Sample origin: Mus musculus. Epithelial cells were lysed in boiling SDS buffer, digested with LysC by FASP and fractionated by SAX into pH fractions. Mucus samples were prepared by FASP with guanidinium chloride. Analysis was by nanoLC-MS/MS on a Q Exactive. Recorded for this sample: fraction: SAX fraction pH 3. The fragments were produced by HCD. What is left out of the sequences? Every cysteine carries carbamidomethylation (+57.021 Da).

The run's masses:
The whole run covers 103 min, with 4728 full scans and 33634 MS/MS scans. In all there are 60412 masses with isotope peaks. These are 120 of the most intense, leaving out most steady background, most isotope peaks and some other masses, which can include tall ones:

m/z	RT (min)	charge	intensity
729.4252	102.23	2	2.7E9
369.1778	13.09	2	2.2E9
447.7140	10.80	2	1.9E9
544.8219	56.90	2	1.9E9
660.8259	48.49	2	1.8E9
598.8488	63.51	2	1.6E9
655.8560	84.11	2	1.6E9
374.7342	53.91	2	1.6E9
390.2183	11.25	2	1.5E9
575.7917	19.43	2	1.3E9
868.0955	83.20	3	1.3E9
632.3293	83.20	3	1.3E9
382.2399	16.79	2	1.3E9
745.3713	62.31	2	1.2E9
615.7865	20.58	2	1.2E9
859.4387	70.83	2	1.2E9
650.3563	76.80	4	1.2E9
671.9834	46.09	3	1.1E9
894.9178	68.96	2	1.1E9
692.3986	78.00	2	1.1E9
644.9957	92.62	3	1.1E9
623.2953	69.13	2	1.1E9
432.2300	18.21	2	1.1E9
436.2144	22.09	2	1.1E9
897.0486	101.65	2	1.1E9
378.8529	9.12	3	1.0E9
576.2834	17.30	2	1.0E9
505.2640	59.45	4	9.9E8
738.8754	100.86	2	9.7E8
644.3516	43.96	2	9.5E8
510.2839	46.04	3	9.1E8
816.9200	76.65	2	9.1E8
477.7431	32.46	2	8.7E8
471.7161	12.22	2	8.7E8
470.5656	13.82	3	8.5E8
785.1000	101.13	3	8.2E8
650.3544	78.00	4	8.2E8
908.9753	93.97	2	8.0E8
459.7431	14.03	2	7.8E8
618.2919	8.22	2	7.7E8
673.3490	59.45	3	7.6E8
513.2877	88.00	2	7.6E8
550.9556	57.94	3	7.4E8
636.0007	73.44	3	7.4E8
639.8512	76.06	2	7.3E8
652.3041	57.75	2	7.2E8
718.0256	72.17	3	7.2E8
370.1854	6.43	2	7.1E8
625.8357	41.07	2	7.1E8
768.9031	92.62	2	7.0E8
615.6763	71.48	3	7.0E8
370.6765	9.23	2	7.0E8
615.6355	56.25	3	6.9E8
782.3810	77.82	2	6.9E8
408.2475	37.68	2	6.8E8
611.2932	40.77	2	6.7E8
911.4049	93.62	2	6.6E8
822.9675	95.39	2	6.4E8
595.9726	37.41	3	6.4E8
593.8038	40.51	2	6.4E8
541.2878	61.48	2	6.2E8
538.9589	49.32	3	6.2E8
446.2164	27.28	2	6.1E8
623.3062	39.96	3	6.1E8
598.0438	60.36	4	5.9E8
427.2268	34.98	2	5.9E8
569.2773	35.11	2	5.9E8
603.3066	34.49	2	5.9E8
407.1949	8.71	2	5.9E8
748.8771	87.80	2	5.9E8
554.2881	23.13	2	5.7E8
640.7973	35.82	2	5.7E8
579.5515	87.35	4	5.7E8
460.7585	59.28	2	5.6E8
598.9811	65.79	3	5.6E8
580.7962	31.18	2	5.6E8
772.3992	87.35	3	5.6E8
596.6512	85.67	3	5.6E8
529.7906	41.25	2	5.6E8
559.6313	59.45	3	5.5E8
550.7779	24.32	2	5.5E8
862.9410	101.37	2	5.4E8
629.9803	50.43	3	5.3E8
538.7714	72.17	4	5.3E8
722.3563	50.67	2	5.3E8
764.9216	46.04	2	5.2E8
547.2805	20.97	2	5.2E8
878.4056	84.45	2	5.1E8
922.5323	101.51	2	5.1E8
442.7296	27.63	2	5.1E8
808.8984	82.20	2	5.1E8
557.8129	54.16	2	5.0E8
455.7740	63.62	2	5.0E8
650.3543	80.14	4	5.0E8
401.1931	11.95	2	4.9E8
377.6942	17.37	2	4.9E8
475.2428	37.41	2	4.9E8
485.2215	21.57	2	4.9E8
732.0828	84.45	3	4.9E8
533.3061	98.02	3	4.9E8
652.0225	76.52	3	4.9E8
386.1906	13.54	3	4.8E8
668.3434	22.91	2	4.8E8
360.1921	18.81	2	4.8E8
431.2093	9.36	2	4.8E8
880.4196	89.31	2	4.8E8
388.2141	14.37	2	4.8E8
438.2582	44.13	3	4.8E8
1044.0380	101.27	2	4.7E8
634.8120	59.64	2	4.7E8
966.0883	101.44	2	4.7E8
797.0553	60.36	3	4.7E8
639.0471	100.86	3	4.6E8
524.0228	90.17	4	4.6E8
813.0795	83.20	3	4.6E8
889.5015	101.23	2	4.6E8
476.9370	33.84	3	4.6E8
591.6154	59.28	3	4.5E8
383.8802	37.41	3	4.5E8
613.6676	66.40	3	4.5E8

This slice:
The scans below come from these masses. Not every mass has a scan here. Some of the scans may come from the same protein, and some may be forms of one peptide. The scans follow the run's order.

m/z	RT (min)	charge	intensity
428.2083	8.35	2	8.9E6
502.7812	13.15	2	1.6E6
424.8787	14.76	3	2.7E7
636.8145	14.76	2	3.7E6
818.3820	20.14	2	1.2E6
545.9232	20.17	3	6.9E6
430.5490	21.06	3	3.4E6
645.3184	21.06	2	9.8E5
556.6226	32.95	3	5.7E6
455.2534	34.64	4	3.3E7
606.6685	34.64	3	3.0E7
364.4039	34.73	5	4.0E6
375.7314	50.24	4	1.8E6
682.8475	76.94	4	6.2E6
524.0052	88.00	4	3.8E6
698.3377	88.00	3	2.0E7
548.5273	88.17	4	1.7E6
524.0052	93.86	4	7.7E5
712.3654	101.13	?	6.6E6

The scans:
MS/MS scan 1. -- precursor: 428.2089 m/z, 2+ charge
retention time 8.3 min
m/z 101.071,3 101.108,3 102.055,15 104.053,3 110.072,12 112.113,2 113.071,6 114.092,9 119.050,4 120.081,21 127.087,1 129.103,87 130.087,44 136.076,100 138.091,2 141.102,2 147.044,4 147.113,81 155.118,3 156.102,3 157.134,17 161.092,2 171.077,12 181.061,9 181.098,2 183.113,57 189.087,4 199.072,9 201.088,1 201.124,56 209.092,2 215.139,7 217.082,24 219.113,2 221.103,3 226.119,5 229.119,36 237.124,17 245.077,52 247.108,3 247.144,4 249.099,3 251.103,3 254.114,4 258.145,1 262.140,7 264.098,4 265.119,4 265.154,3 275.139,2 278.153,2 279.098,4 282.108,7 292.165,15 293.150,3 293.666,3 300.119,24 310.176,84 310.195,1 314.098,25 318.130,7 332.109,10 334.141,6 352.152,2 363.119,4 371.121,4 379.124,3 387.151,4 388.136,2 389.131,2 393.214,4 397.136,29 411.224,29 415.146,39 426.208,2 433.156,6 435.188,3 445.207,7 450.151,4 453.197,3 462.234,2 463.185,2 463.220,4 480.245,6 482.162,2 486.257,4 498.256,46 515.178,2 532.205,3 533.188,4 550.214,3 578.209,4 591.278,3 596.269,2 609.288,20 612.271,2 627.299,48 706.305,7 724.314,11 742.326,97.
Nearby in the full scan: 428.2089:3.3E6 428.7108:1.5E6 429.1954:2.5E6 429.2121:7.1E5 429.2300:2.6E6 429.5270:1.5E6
Top hit: LDESTYK
Match probability: 0.99
Could also be: none
Fragment ions:
101.108,imm(K)
102.055,imm(E)
129.103,y1-H2O
130.087,y1-NH3
136.076,imm(Y)
147.113,y1
161.092,int ST-CO
171.077,int ST-H2O
189.087,int ST
199.072,int ES-H2O
201.124,a2
217.082,int ES
229.119,b2
237.124,int TY-CO
245.077,int DE
247.108,int TY-H2O
265.119,int TY
292.165,y2-H2O
293.150,y2-NH3
300.119,int EST-H2O
310.176,y2
314.098,int DES-H2O
318.130,int EST
332.109,int DES
334.141,int STY-H2O
352.152,int STY
393.214,y3-H2O
411.224,y3
433.156,int DEST
480.245,y4-H2O
498.256,y4
609.288,y5-H2O
627.299,y5
724.314,y6-H2O
742.326,y6

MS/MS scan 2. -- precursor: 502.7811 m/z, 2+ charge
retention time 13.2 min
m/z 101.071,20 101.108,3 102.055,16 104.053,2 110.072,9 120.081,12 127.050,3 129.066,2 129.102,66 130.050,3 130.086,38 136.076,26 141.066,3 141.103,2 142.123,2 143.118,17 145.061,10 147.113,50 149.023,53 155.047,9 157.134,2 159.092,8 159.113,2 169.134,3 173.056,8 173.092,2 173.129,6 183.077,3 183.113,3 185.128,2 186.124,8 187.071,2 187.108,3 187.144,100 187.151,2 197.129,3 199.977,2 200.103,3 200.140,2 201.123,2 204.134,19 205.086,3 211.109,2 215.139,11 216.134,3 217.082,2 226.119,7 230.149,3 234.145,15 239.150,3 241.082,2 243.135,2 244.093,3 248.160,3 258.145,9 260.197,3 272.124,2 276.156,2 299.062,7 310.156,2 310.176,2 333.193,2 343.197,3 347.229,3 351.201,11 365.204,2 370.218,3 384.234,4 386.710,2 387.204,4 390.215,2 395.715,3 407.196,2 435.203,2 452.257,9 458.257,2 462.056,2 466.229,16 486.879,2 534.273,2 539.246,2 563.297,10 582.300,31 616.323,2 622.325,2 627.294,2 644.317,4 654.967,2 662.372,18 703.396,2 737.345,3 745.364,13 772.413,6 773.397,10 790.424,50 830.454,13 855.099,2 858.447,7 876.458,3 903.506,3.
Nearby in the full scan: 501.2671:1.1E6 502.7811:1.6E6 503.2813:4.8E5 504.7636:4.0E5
Top hit: TLQVRMEK
Match probability: 0.99
Could also be: none
Fragment ions:
101.071,imm(Q)
101.108,imm(K)
102.055,imm(E)
104.053,imm(M)
129.102,y1-H2O
130.086,y1-NH3
147.113,y1
187.144,a2
197.129,b2-H2O
215.139,b2
258.145,y2-H2O
276.156,y2
343.197,b3
365.204,b6^2
384.234,int QVR
386.710,y6-H2O^2
387.204,y6-NH3^2
395.715,y6^2
407.196,y3
452.257,y7^2
563.297,y4
662.372,y5
772.413,y6-H2O
773.397,y6-NH3
790.424,y6
830.454,a7
858.447,b7
903.506,y7

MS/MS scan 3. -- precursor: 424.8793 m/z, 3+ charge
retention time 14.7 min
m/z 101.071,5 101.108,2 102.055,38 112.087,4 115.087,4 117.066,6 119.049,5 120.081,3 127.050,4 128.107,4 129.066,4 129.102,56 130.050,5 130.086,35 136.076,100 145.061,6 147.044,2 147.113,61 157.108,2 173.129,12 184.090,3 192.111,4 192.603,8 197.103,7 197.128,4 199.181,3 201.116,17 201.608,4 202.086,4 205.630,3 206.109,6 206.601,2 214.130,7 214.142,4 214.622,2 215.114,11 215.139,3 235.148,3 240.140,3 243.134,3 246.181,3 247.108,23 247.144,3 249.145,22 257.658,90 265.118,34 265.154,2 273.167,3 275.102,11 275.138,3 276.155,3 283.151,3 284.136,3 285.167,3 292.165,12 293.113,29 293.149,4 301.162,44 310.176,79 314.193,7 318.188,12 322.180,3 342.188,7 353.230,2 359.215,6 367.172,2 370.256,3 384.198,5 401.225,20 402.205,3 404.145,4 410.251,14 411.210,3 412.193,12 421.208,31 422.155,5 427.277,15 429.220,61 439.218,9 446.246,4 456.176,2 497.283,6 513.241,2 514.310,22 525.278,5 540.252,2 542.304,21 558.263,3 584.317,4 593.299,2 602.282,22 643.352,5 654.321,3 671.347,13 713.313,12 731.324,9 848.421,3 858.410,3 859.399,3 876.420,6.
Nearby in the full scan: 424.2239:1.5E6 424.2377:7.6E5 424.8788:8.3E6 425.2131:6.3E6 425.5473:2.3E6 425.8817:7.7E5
Top hit: SGRQIEYEYK
Match probability: 0.99
Could also be: none
Fragment ions:
101.071,imm(Q)
101.108,imm(K)
102.055,imm(E)
112.087,imm(R-NH3)
117.066,a2
127.050,b2-H2O
129.102,y1-H2O
130.086,y1-NH3
136.076,imm(Y)
145.061,b2
147.113,y1
206.109,b4-H2O^2
206.601,b4-NH3^2
214.130,int GR
215.114,b4^2
215.139,int IE-CO
243.134,int IE
265.118,int EY-CO
273.167,a3
275.102,int EY-H2O
283.151,b3-H2O
284.136,b3-NH3
285.167,int RQ
292.165,y2-H2O
293.113,int EY
293.149,y2-NH3
301.162,b3
310.176,y2
342.188,int GRQ
401.225,a4
404.145,int EYE-H2O
411.210,b4-H2O
412.193,b4-NH3
421.208,y3-H2O
422.155,int EYE
429.220,b4
439.218,y3
456.176,int YEY
514.310,a5
525.278,b5-NH3
542.304,b5
593.299,y9^2
602.282,y4
643.352,a6
654.321,b6-NH3
671.347,b6
713.313,y5-H2O
731.324,y5

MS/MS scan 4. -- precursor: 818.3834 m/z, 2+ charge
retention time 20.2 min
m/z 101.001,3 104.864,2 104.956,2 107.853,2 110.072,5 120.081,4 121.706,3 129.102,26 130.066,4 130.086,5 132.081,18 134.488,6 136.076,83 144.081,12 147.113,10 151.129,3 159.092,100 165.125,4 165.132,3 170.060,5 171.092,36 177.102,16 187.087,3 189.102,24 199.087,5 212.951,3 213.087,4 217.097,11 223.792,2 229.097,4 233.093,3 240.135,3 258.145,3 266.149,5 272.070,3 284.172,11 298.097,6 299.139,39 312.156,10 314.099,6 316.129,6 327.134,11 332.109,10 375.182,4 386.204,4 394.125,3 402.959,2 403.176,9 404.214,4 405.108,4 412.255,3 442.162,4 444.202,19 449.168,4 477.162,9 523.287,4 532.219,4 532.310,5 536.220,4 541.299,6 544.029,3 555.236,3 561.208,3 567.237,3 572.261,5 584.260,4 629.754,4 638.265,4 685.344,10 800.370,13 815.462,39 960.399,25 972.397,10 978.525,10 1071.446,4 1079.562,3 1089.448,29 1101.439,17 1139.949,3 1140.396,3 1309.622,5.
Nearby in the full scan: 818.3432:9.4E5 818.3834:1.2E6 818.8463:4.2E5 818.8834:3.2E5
Top hit: YYDDTYPSVKEQK
Match probability: 0.99
Could also be: none
Fragment ions:
129.102,y1-H2O
130.086,y1-NH3
136.076,imm(Y)
147.113,y1
258.145,y2-NH3
299.139,a2
314.099,int DDT-H2O
327.134,b2
332.109,int DDT
386.204,y3-H2O
394.125,int YDD
404.214,y3
412.255,int PSVK
442.162,b3
532.310,y4
541.299,int PSVKE
815.462,y7
978.525,y8
1309.622,y11

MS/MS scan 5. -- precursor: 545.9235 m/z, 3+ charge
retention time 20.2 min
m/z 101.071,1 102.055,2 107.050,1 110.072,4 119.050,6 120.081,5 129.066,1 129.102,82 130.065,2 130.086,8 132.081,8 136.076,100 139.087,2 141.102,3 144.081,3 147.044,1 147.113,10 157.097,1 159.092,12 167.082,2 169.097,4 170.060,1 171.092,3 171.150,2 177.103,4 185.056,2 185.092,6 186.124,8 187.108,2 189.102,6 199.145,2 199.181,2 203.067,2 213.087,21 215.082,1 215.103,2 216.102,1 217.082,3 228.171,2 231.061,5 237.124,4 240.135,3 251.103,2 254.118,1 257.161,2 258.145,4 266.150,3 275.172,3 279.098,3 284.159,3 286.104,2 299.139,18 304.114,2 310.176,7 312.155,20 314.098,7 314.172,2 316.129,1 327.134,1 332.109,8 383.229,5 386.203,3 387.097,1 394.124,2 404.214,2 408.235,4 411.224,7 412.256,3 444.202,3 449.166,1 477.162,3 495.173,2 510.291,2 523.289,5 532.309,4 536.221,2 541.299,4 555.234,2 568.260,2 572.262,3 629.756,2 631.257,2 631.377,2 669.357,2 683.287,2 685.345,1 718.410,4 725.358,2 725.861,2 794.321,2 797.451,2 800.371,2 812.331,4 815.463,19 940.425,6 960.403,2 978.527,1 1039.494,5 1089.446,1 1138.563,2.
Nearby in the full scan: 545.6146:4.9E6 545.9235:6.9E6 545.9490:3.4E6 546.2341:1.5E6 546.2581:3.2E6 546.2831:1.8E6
The same neutral mass as scan 4, at another charge and at about the same time. The peaks in common include scan 4's b2, y1, y3, y4, y7 and y8.
Top hit: YYDDTYPSVKEQK
Match probability: 0.99
Could also be: none
Fragment ions:
101.071,imm(Q)
102.055,imm(E)
129.102,y1-H2O
130.086,y1-NH3
136.076,imm(Y)
147.113,y1
257.161,y2-H2O
258.145,y2-NH3
266.150,int PSV-H2O
275.172,y2
284.159,int PSV
299.139,a2
314.098,int DDT-H2O
327.134,b2
332.109,int DDT
386.203,y3-H2O
394.124,int YDD
404.214,y3
408.235,y7^2
412.256,int PSVK
495.173,int YDDT
532.309,y4
541.299,int PSVKE
631.377,y5
669.357,int PSVKEQ
718.410,y6
797.451,y7-H2O
815.463,y7
978.527,y8
Probable co-eluting peptide: GKPDVVVKEDEEYK (3+, m/z 545.61): b2 186.124, y2 310.176, y4 568.260, y5 683.287, y6 812.331, y7 940.425, y8 1039.494, y9 1138.563

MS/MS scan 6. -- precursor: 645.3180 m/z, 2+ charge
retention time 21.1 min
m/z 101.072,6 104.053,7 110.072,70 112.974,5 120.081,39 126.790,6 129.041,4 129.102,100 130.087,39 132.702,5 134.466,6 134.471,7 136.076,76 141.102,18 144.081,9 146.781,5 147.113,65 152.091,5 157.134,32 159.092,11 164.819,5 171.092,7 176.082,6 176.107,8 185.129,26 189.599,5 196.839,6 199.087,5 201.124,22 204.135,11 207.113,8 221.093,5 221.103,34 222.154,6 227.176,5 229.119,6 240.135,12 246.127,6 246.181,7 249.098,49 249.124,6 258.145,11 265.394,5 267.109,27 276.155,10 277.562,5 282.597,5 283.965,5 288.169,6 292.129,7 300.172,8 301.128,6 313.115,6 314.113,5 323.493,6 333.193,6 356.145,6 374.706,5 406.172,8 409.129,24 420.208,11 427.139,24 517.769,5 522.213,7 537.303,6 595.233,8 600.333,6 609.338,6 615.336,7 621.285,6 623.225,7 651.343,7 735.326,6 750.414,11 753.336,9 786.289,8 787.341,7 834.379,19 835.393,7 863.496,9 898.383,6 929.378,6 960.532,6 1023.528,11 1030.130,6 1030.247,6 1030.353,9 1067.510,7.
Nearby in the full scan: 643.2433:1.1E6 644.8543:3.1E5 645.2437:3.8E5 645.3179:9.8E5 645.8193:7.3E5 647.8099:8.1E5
Top hit: EHCIVNYQVK
Match probability: 0.99
Could also be: none
Fragment ions:
101.072,imm(Q)
110.072,imm(H)
129.102,y1-H2O
130.087,y1-NH3
136.076,imm(Y)
147.113,y1
246.181,y2
249.098,b2-H2O
267.109,b2
406.172,int NYQ
409.129,b3-H2O
427.139,b3
522.213,b4-H2O
537.303,y4
621.285,b5-H2O
651.343,y5
735.326,b6-H2O
750.414,y6
753.336,b6
863.496,y7
898.383,b7-H2O
1023.528,y8

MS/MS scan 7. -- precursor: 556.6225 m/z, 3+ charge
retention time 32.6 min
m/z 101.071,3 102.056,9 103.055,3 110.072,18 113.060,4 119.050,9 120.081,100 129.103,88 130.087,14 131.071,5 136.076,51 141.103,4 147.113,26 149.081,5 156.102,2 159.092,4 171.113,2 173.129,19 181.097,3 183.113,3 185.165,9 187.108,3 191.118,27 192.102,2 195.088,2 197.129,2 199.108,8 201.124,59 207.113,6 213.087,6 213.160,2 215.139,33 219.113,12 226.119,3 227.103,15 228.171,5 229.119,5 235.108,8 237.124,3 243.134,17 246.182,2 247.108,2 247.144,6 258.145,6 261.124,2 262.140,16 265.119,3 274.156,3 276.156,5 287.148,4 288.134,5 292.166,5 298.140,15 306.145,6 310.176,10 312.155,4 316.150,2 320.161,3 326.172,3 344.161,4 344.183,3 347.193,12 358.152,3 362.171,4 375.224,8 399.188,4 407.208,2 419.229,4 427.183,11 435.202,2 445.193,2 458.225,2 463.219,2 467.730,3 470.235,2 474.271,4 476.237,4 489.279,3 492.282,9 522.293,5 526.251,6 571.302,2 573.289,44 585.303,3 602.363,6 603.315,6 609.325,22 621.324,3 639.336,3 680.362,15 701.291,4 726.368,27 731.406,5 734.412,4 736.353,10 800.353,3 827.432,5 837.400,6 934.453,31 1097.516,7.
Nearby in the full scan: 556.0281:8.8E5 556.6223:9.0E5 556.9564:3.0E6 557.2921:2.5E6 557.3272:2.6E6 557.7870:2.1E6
Top hit: IETVKYPTYPEAEK
Match probability: 0.99
Could also be: none
Fragment ions:
102.056,imm(E)
129.103,y1-H2O
130.087,y1-NH3
136.076,imm(Y)
147.113,y1
215.139,a2
243.134,b2
258.145,y2-H2O
276.156,y2
287.148,y5^2
298.140,int PEA
326.172,b3-H2O
344.161,int YPT-H2O
344.183,b3
347.193,y3
362.171,int YPT
427.183,int PEAE
458.225,y4-H2O
467.730,y8^2
476.237,y4
492.282,int TVKY
573.289,y5
734.412,b6
736.353,y6
837.400,y7
934.453,y8
1097.516,y9

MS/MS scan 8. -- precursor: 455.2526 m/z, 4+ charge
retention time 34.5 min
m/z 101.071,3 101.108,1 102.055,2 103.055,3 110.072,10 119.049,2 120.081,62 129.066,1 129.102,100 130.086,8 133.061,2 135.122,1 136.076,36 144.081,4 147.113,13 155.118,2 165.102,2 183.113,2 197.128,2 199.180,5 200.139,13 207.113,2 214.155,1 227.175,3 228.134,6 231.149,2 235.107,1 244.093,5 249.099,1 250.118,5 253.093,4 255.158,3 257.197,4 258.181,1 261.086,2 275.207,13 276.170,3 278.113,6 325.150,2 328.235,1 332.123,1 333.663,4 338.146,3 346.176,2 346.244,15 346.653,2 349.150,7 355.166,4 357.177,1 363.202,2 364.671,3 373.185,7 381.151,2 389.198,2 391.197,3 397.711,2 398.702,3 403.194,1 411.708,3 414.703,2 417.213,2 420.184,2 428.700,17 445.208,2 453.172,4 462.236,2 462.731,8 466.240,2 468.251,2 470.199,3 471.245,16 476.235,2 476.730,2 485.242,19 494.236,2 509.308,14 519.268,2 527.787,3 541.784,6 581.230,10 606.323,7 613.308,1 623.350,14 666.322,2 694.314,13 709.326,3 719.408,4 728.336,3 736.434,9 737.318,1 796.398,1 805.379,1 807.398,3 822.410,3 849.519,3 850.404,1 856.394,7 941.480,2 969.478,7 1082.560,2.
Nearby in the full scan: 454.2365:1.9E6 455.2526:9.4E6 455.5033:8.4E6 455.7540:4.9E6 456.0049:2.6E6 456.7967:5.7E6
Top hit: FKAEHDQLLLNYAKK
Match probability: 0.99
Could also be: none
Fragment ions:
101.071,imm(Q)
101.108,imm(K)
102.055,imm(E)
110.072,imm(H)
120.081,imm(F)
129.102,y1-H2O
130.086,y1-NH3
136.076,imm(Y)
147.113,y1
165.102,b3-H2O^2
199.180,int LL-CO
200.139,int KA
207.113,int YA-CO
227.175,int LL
228.134,int LN
235.107,int YA
244.093,int DQ
250.118,int NY-CO
253.093,int HD
255.158,y4^2
257.197,y2-H2O
258.181,y2-NH3
275.207,y2
276.170,b2
278.113,int NY
328.235,y3-H2O
338.146,int AEH
346.244,y3
349.150,int NYA
357.177,int DQL
363.202,int YAK
364.671,b6^2
381.151,int HDQ
391.197,int LNY
420.184,b7-NH3^2
428.700,b7^2
453.172,int AEHD
462.236,int LNYA
466.240,int KAEH
476.235,b8-H2O^2
476.730,b8-NH3^2
485.242,b8^2
494.236,int HDQL
509.308,y4
541.784,b9^2
606.323,y5-NH3
613.308,b5
623.350,y5
719.408,y6-NH3
728.336,b6
736.434,y6
849.519,y7
856.394,b7
941.480,a8
969.478,b8
1082.560,b9

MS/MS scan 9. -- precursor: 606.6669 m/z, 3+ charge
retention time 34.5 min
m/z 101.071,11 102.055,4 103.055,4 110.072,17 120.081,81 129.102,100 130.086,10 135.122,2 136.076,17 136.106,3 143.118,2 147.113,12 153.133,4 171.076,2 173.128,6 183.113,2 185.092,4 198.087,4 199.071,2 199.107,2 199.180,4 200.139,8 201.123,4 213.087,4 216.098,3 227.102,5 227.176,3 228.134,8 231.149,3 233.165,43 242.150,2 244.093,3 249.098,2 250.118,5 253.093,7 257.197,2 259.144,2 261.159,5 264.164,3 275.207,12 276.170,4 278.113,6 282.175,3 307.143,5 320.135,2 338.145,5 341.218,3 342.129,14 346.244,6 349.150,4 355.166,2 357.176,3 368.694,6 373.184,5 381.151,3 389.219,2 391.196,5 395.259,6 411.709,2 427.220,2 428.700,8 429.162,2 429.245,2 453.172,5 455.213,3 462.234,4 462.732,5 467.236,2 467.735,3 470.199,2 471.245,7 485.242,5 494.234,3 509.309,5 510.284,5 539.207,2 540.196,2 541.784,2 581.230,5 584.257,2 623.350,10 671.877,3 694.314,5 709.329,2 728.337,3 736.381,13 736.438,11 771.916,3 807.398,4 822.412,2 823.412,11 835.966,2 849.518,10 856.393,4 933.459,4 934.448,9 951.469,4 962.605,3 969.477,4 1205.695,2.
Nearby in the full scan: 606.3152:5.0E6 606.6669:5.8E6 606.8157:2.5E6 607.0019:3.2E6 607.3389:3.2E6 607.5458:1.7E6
The same neutral mass as scan 8, at another charge and at about the same time. Recurring here: that scan's b9^2, y1, y2, y3, y4, y5, y6 and y7.
Top hit: FKAEHDQLLLNYAKK
Match probability: 0.99
Could also be: none
Fragment ions:
101.071,imm(Q)
102.055,imm(E)
110.072,imm(H)
120.081,imm(F)
129.102,y1-H2O
130.086,y1-NH3
136.076,imm(Y)
147.113,y1
257.197,y2-H2O
259.144,b2-NH3
275.207,y2
276.170,b2
320.135,int AEH-H2O
338.145,int AEH
341.218,int LLN
346.244,y3
349.150,int NYA
357.176,int DQL
381.151,int HDQ
391.196,int LNY
428.700,b7^2
453.172,int AEHD
462.234,int LNYA
485.242,b8^2
494.234,int HDQL
509.309,y4
541.784,b9^2
623.350,y5
671.877,y11^2
728.337,b6
736.438,y6
771.916,y13^2
835.966,y14^2
849.518,y7
856.393,b7
951.469,b8-H2O
962.605,y8
969.477,b8
1205.695,y10

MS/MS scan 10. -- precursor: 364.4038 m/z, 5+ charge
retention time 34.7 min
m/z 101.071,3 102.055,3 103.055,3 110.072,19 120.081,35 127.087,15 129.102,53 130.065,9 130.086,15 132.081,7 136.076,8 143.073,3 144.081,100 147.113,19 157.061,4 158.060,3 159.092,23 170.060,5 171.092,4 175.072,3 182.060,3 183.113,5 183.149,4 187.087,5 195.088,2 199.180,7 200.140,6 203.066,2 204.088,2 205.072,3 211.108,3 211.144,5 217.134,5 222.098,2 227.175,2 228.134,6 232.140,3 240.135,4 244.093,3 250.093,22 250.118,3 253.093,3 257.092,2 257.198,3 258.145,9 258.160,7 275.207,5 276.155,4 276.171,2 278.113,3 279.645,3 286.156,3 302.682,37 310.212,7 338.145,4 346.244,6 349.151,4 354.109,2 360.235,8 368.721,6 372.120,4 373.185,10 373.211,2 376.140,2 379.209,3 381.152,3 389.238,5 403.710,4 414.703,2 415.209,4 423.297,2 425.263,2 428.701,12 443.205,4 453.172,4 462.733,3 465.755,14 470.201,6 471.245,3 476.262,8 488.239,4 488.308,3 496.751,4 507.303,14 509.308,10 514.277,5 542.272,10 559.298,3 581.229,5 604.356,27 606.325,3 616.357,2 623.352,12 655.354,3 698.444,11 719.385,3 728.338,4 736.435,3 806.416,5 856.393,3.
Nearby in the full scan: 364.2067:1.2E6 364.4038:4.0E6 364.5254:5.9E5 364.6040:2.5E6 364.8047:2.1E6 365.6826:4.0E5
The same neutral mass as scan 8, at another charge and at about the same time. The peaks in common include scan 8's b7, b7^2, y1, y2, y3, y4, y5 and y6.
Top hit: FKAEHDQLLLNYAKK
Match probability: 0.99
Could also be: none
Fragment ions:
101.071,imm(Q)
102.055,imm(E)
110.072,imm(H)
120.081,imm(F)
129.102,y1-H2O
130.086,y1-NH3
136.076,imm(Y)
147.113,y1
257.198,y2-H2O
258.160,b2-H2O
275.207,y2
276.171,b2
338.145,int AEH
346.244,y3
349.151,int NYA
368.721,y6^2
381.152,int HDQ
425.263,y7^2
428.701,b7^2
453.172,int AEHD
509.308,y4
606.325,y5-NH3
623.352,y5
655.354,b11^2
728.338,b6
736.435,y6
856.393,b7

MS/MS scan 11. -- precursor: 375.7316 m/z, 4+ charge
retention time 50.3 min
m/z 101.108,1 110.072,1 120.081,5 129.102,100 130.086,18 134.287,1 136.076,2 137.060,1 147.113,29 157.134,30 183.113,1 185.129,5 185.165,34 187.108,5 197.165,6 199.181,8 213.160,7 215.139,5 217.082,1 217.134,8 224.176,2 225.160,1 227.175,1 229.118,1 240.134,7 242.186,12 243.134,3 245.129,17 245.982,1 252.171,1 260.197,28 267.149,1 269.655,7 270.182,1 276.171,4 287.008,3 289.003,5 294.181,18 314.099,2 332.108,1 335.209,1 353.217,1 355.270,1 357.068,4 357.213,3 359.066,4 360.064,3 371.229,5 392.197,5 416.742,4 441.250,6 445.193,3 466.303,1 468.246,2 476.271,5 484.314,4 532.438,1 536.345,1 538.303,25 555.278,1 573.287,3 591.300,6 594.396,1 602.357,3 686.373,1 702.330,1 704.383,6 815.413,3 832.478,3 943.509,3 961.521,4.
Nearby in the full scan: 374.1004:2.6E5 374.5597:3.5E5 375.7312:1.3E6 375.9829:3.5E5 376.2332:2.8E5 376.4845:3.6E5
Top hit: ALLKLEKLDTDLK
Match probability: 0.99
Could also be: none
Fragment ions:
101.108,imm(K)
129.102,y1-H2O
130.086,y1-NH3
147.113,y1
157.134,a2
185.129,b2
242.186,y2-H2O
260.197,y2
314.099,int DTD-H2O
332.108,int DTD
355.270,int LLK
357.213,y3-H2O
371.229,p-H2O^4
416.742,y7^2
445.193,int LDTD
476.271,y4
484.314,int LKLE
573.287,y5-H2O
591.300,y5
686.373,y6-H2O
704.383,y6
832.478,y7
943.509,y8-H2O
961.521,y8

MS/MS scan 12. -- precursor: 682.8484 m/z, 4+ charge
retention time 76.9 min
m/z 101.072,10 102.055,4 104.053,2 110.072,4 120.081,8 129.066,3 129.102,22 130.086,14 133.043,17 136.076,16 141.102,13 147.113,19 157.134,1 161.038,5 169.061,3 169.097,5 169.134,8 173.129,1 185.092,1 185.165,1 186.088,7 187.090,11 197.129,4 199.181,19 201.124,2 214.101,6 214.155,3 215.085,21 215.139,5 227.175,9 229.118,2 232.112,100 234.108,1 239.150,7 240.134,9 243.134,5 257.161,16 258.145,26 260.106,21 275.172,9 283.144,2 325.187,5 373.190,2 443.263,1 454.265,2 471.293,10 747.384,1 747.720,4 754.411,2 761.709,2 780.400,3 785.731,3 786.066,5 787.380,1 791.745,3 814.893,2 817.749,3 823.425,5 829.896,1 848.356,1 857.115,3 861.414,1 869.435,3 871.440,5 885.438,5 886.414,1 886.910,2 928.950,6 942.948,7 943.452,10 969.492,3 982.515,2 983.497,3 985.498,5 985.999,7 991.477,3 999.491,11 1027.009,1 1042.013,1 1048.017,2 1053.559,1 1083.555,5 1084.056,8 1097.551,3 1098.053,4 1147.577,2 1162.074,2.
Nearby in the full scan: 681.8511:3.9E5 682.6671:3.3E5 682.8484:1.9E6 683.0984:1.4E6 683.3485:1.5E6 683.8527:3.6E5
Top hit: CVLDSCRSLEAEGFRVTYLPVQK via the M+1 peak
Match probability: 0.90
Could also be: none
Fragment ions:
101.072,imm(Q)
102.055,imm(E)
120.081,imm(F)
129.102,y1-H2O
130.086,y1-NH3
133.043,a1
136.076,imm(Y)
147.113,y1
169.134,int PV-CO
173.129,int SL-CO
197.129,int PV
201.124,int SL
215.139,int LE-CO
229.118,int LD
232.112,a2
243.134,int LE
257.161,y2-H2O
258.145,y2-NH3
260.106,b2
275.172,y2
325.187,int PVQ
373.190,b3
454.265,y4-NH3
471.293,y4
747.384,y19^3
747.720,y19^3+i
754.411,y13^2
785.731,y20^3
786.066,y20^3+i
823.425,y21^3

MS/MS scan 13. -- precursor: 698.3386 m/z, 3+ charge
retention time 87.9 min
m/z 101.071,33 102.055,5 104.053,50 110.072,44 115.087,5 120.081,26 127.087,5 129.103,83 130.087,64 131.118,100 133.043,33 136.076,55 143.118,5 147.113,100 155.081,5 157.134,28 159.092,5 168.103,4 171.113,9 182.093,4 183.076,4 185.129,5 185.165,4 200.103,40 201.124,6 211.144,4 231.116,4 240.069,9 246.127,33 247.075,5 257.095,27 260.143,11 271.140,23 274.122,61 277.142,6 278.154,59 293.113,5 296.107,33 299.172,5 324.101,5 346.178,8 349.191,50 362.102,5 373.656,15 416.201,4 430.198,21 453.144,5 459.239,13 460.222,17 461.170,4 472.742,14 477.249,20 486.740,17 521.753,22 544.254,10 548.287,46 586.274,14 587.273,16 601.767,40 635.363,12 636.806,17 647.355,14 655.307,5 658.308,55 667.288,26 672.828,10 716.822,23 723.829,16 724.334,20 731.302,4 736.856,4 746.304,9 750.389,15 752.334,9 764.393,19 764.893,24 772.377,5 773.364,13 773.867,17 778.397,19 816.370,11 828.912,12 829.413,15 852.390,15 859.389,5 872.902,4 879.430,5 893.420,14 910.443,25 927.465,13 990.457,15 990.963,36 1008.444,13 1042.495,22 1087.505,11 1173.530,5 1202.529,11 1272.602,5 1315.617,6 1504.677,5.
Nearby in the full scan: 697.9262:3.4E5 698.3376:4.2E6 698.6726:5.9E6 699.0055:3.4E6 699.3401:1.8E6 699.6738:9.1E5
Top hit: ICYEHRLIDDMVAQAMK
Match probability: 0.99
Could also be: none
Fragment ions:
101.071,imm(Q)
102.055,imm(E)
104.053,imm(M)
110.072,imm(H)
129.103,y1-H2O
130.087,y1-NH3
133.043,imm(C(cam))
136.076,imm(Y)
143.118,int VA-CO
147.113,y1
171.113,int VA
200.103,int AQ
231.116,int MV
246.127,a2
247.075,int DM
260.143,y2-H2O
271.140,int AQA
274.122,b2
278.154,y2
293.113,int YE
296.107,int CY-CO
299.172,int VAQ
324.101,int CY
349.191,y3
362.102,int DDM
430.198,b6^2
453.144,int CYE
459.239,y4-H2O
460.222,y4-NH3
461.170,int DDMV
477.249,y4
486.740,b7^2
548.287,y5
586.274,int YEHR
647.355,y6
658.308,b10^2
723.829,b11^2
724.334,b11^2+i
764.393,y13^2
764.893,y13^2+i
773.364,b12^2
773.867,b12^2+i
778.397,y7
828.912,y14^2
829.413,y14^2+i
859.389,b6
893.420,y8
910.443,y15^2
990.457,y16^2
1008.444,y9
1315.617,b10

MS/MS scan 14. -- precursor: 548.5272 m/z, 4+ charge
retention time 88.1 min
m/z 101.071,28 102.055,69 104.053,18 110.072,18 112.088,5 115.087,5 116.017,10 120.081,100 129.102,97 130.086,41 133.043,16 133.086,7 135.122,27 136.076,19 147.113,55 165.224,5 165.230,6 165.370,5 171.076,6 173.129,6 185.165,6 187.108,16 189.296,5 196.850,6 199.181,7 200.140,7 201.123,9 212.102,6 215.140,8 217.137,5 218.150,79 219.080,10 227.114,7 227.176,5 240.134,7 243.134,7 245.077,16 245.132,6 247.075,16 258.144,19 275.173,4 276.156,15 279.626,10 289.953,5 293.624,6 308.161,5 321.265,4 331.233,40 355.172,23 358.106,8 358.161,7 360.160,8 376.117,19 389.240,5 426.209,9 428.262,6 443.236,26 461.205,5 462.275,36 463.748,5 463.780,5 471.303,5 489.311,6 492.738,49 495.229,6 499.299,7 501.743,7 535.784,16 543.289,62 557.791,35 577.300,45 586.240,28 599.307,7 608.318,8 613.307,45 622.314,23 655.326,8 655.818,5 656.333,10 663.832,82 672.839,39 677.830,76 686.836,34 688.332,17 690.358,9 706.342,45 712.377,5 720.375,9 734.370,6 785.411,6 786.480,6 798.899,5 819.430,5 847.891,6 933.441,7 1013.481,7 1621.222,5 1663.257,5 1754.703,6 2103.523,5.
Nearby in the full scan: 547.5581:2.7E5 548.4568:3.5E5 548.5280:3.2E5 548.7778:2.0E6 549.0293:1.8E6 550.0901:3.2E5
Top hit: ESRACLERIQELEDMLAK
Match probability: 0.99
Could also be: none
Fragment ions:
101.071,imm(Q)
102.055,a1
104.053,imm(M)
112.088,imm(R-NH3)
129.102,y1-H2O
130.086,y1-NH3
133.043,imm(C(cam))
147.113,y1
200.140,y2-H2O
201.123,y2-NH3
215.140,int LE-CO
217.137,int ML-CO
218.150,y2
219.080,int DM-CO
243.134,int LE
245.077,int ED
245.132,int ML
247.075,int DM
293.624,b5-H2O^2
331.233,y3
355.172,b3-H2O
358.106,int EDM-H2O
358.161,int LED
360.160,int DML
376.117,int EDM
426.209,b4-H2O
462.275,y4
492.738,b8-H2O^2
501.743,b8^2
577.300,y5
586.240,b5-H2O
613.307,b10-H2O^2
622.314,b10^2
677.830,b11-H2O^2
686.836,b11^2
688.332,y6-H2O
706.342,y6
734.370,b12-H2O^2
798.899,b13-H2O^2
819.430,y7

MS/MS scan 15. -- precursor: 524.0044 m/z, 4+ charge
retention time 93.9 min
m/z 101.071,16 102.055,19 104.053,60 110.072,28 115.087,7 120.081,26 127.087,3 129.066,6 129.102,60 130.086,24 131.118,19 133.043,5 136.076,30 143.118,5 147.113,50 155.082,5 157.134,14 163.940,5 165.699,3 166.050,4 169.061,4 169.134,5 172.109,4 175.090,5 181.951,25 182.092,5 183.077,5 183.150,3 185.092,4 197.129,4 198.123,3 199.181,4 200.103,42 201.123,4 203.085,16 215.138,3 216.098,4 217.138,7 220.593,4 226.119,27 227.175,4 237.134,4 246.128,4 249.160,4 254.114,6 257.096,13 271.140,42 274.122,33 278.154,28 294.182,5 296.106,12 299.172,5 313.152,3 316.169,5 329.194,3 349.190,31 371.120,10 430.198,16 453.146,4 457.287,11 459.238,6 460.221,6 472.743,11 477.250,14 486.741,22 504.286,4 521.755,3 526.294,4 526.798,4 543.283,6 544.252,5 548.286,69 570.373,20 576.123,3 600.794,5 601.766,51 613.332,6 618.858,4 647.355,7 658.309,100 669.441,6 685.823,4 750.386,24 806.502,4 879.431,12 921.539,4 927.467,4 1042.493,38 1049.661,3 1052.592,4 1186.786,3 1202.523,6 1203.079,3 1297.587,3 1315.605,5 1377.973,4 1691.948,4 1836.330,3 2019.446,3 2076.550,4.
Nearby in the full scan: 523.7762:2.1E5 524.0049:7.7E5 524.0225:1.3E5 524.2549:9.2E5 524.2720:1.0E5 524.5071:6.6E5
The same neutral mass as scan 13, at another charge, but 6 min later. The peaks in common include that scan's b10, b10^2, y1, y2, y3, y4, y5 and y6.
Top hit: ICYEHRLIDDMVAQAMK
Match probability: 0.99
Could also be: none
Fragment ions:
101.071,imm(Q)
102.055,imm(E)
104.053,imm(M)
110.072,imm(H)
129.102,y1-H2O
130.086,y1-NH3
133.043,imm(C(cam))
136.076,imm(Y)
147.113,y1
172.109,int AQ-CO
175.090,int AM-CO
199.181,int LI-CO
200.103,int AQ
203.085,int AM
227.175,int LI
246.128,a2
271.140,int AQA
274.122,b2
278.154,y2
299.172,int VAQ
349.190,y3
430.198,b6^2
453.146,int CYE
459.238,y4-H2O
460.221,y4-NH3
477.250,y4
486.741,b7^2
543.283,b8^2
548.286,y5
600.794,b9^2
647.355,y6
658.309,b10^2
1315.605,b10

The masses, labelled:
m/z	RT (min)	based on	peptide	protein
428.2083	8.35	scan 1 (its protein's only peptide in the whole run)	LDESTYK	Fastkd2 (rests on one peptide)
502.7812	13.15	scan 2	TLQVRMEK	Cth
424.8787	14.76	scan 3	SGRQIEYEYK	Lmnb1
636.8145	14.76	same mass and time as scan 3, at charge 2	SGRQIEYEYK	Lmnb1
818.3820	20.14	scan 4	YYDDTYPSVKEQK	Copz1
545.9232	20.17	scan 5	YYDDTYPSVKEQK	Copz1
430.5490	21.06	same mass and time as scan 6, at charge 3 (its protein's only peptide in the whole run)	EHCIVNYQVK	Cmbl (rests on one peptide)
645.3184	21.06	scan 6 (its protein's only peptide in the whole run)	EHCIVNYQVK	Cmbl (rests on one peptide)
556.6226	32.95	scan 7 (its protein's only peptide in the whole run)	IETVKYPTYPEAEK	Fut8 (rests on one peptide)
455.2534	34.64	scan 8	FKAEHDQLLLNYAKK	Lmnb1
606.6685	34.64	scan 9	FKAEHDQLLLNYAKK	Lmnb1
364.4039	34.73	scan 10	FKAEHDQLLLNYAKK	Lmnb1
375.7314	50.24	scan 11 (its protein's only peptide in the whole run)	ALLKLEKLDTDLK	Gps1 (rests on one peptide)
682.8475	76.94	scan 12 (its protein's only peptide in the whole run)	CVLDSCRSLEAEGFRVTYLPVQK via the M+1 peak	Nfs1 (rests on one peptide)
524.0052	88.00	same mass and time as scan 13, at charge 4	ICYEHRLIDDMVAQAMK	Idh1
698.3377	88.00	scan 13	ICYEHRLIDDMVAQAMK	Idh1
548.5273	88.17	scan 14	ESRACLERIQELEDMLAK	Lmnb1
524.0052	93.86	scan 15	ICYEHRLIDDMVAQAMK	Idh1
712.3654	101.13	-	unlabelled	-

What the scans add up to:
- Scans 3, 8, 9, 10 and 14: 3 peptides of Lamin-B1 (Lmnb1, P14733). These scans cover residues 111-125, 233-242 and 314-331 of its 588 residues.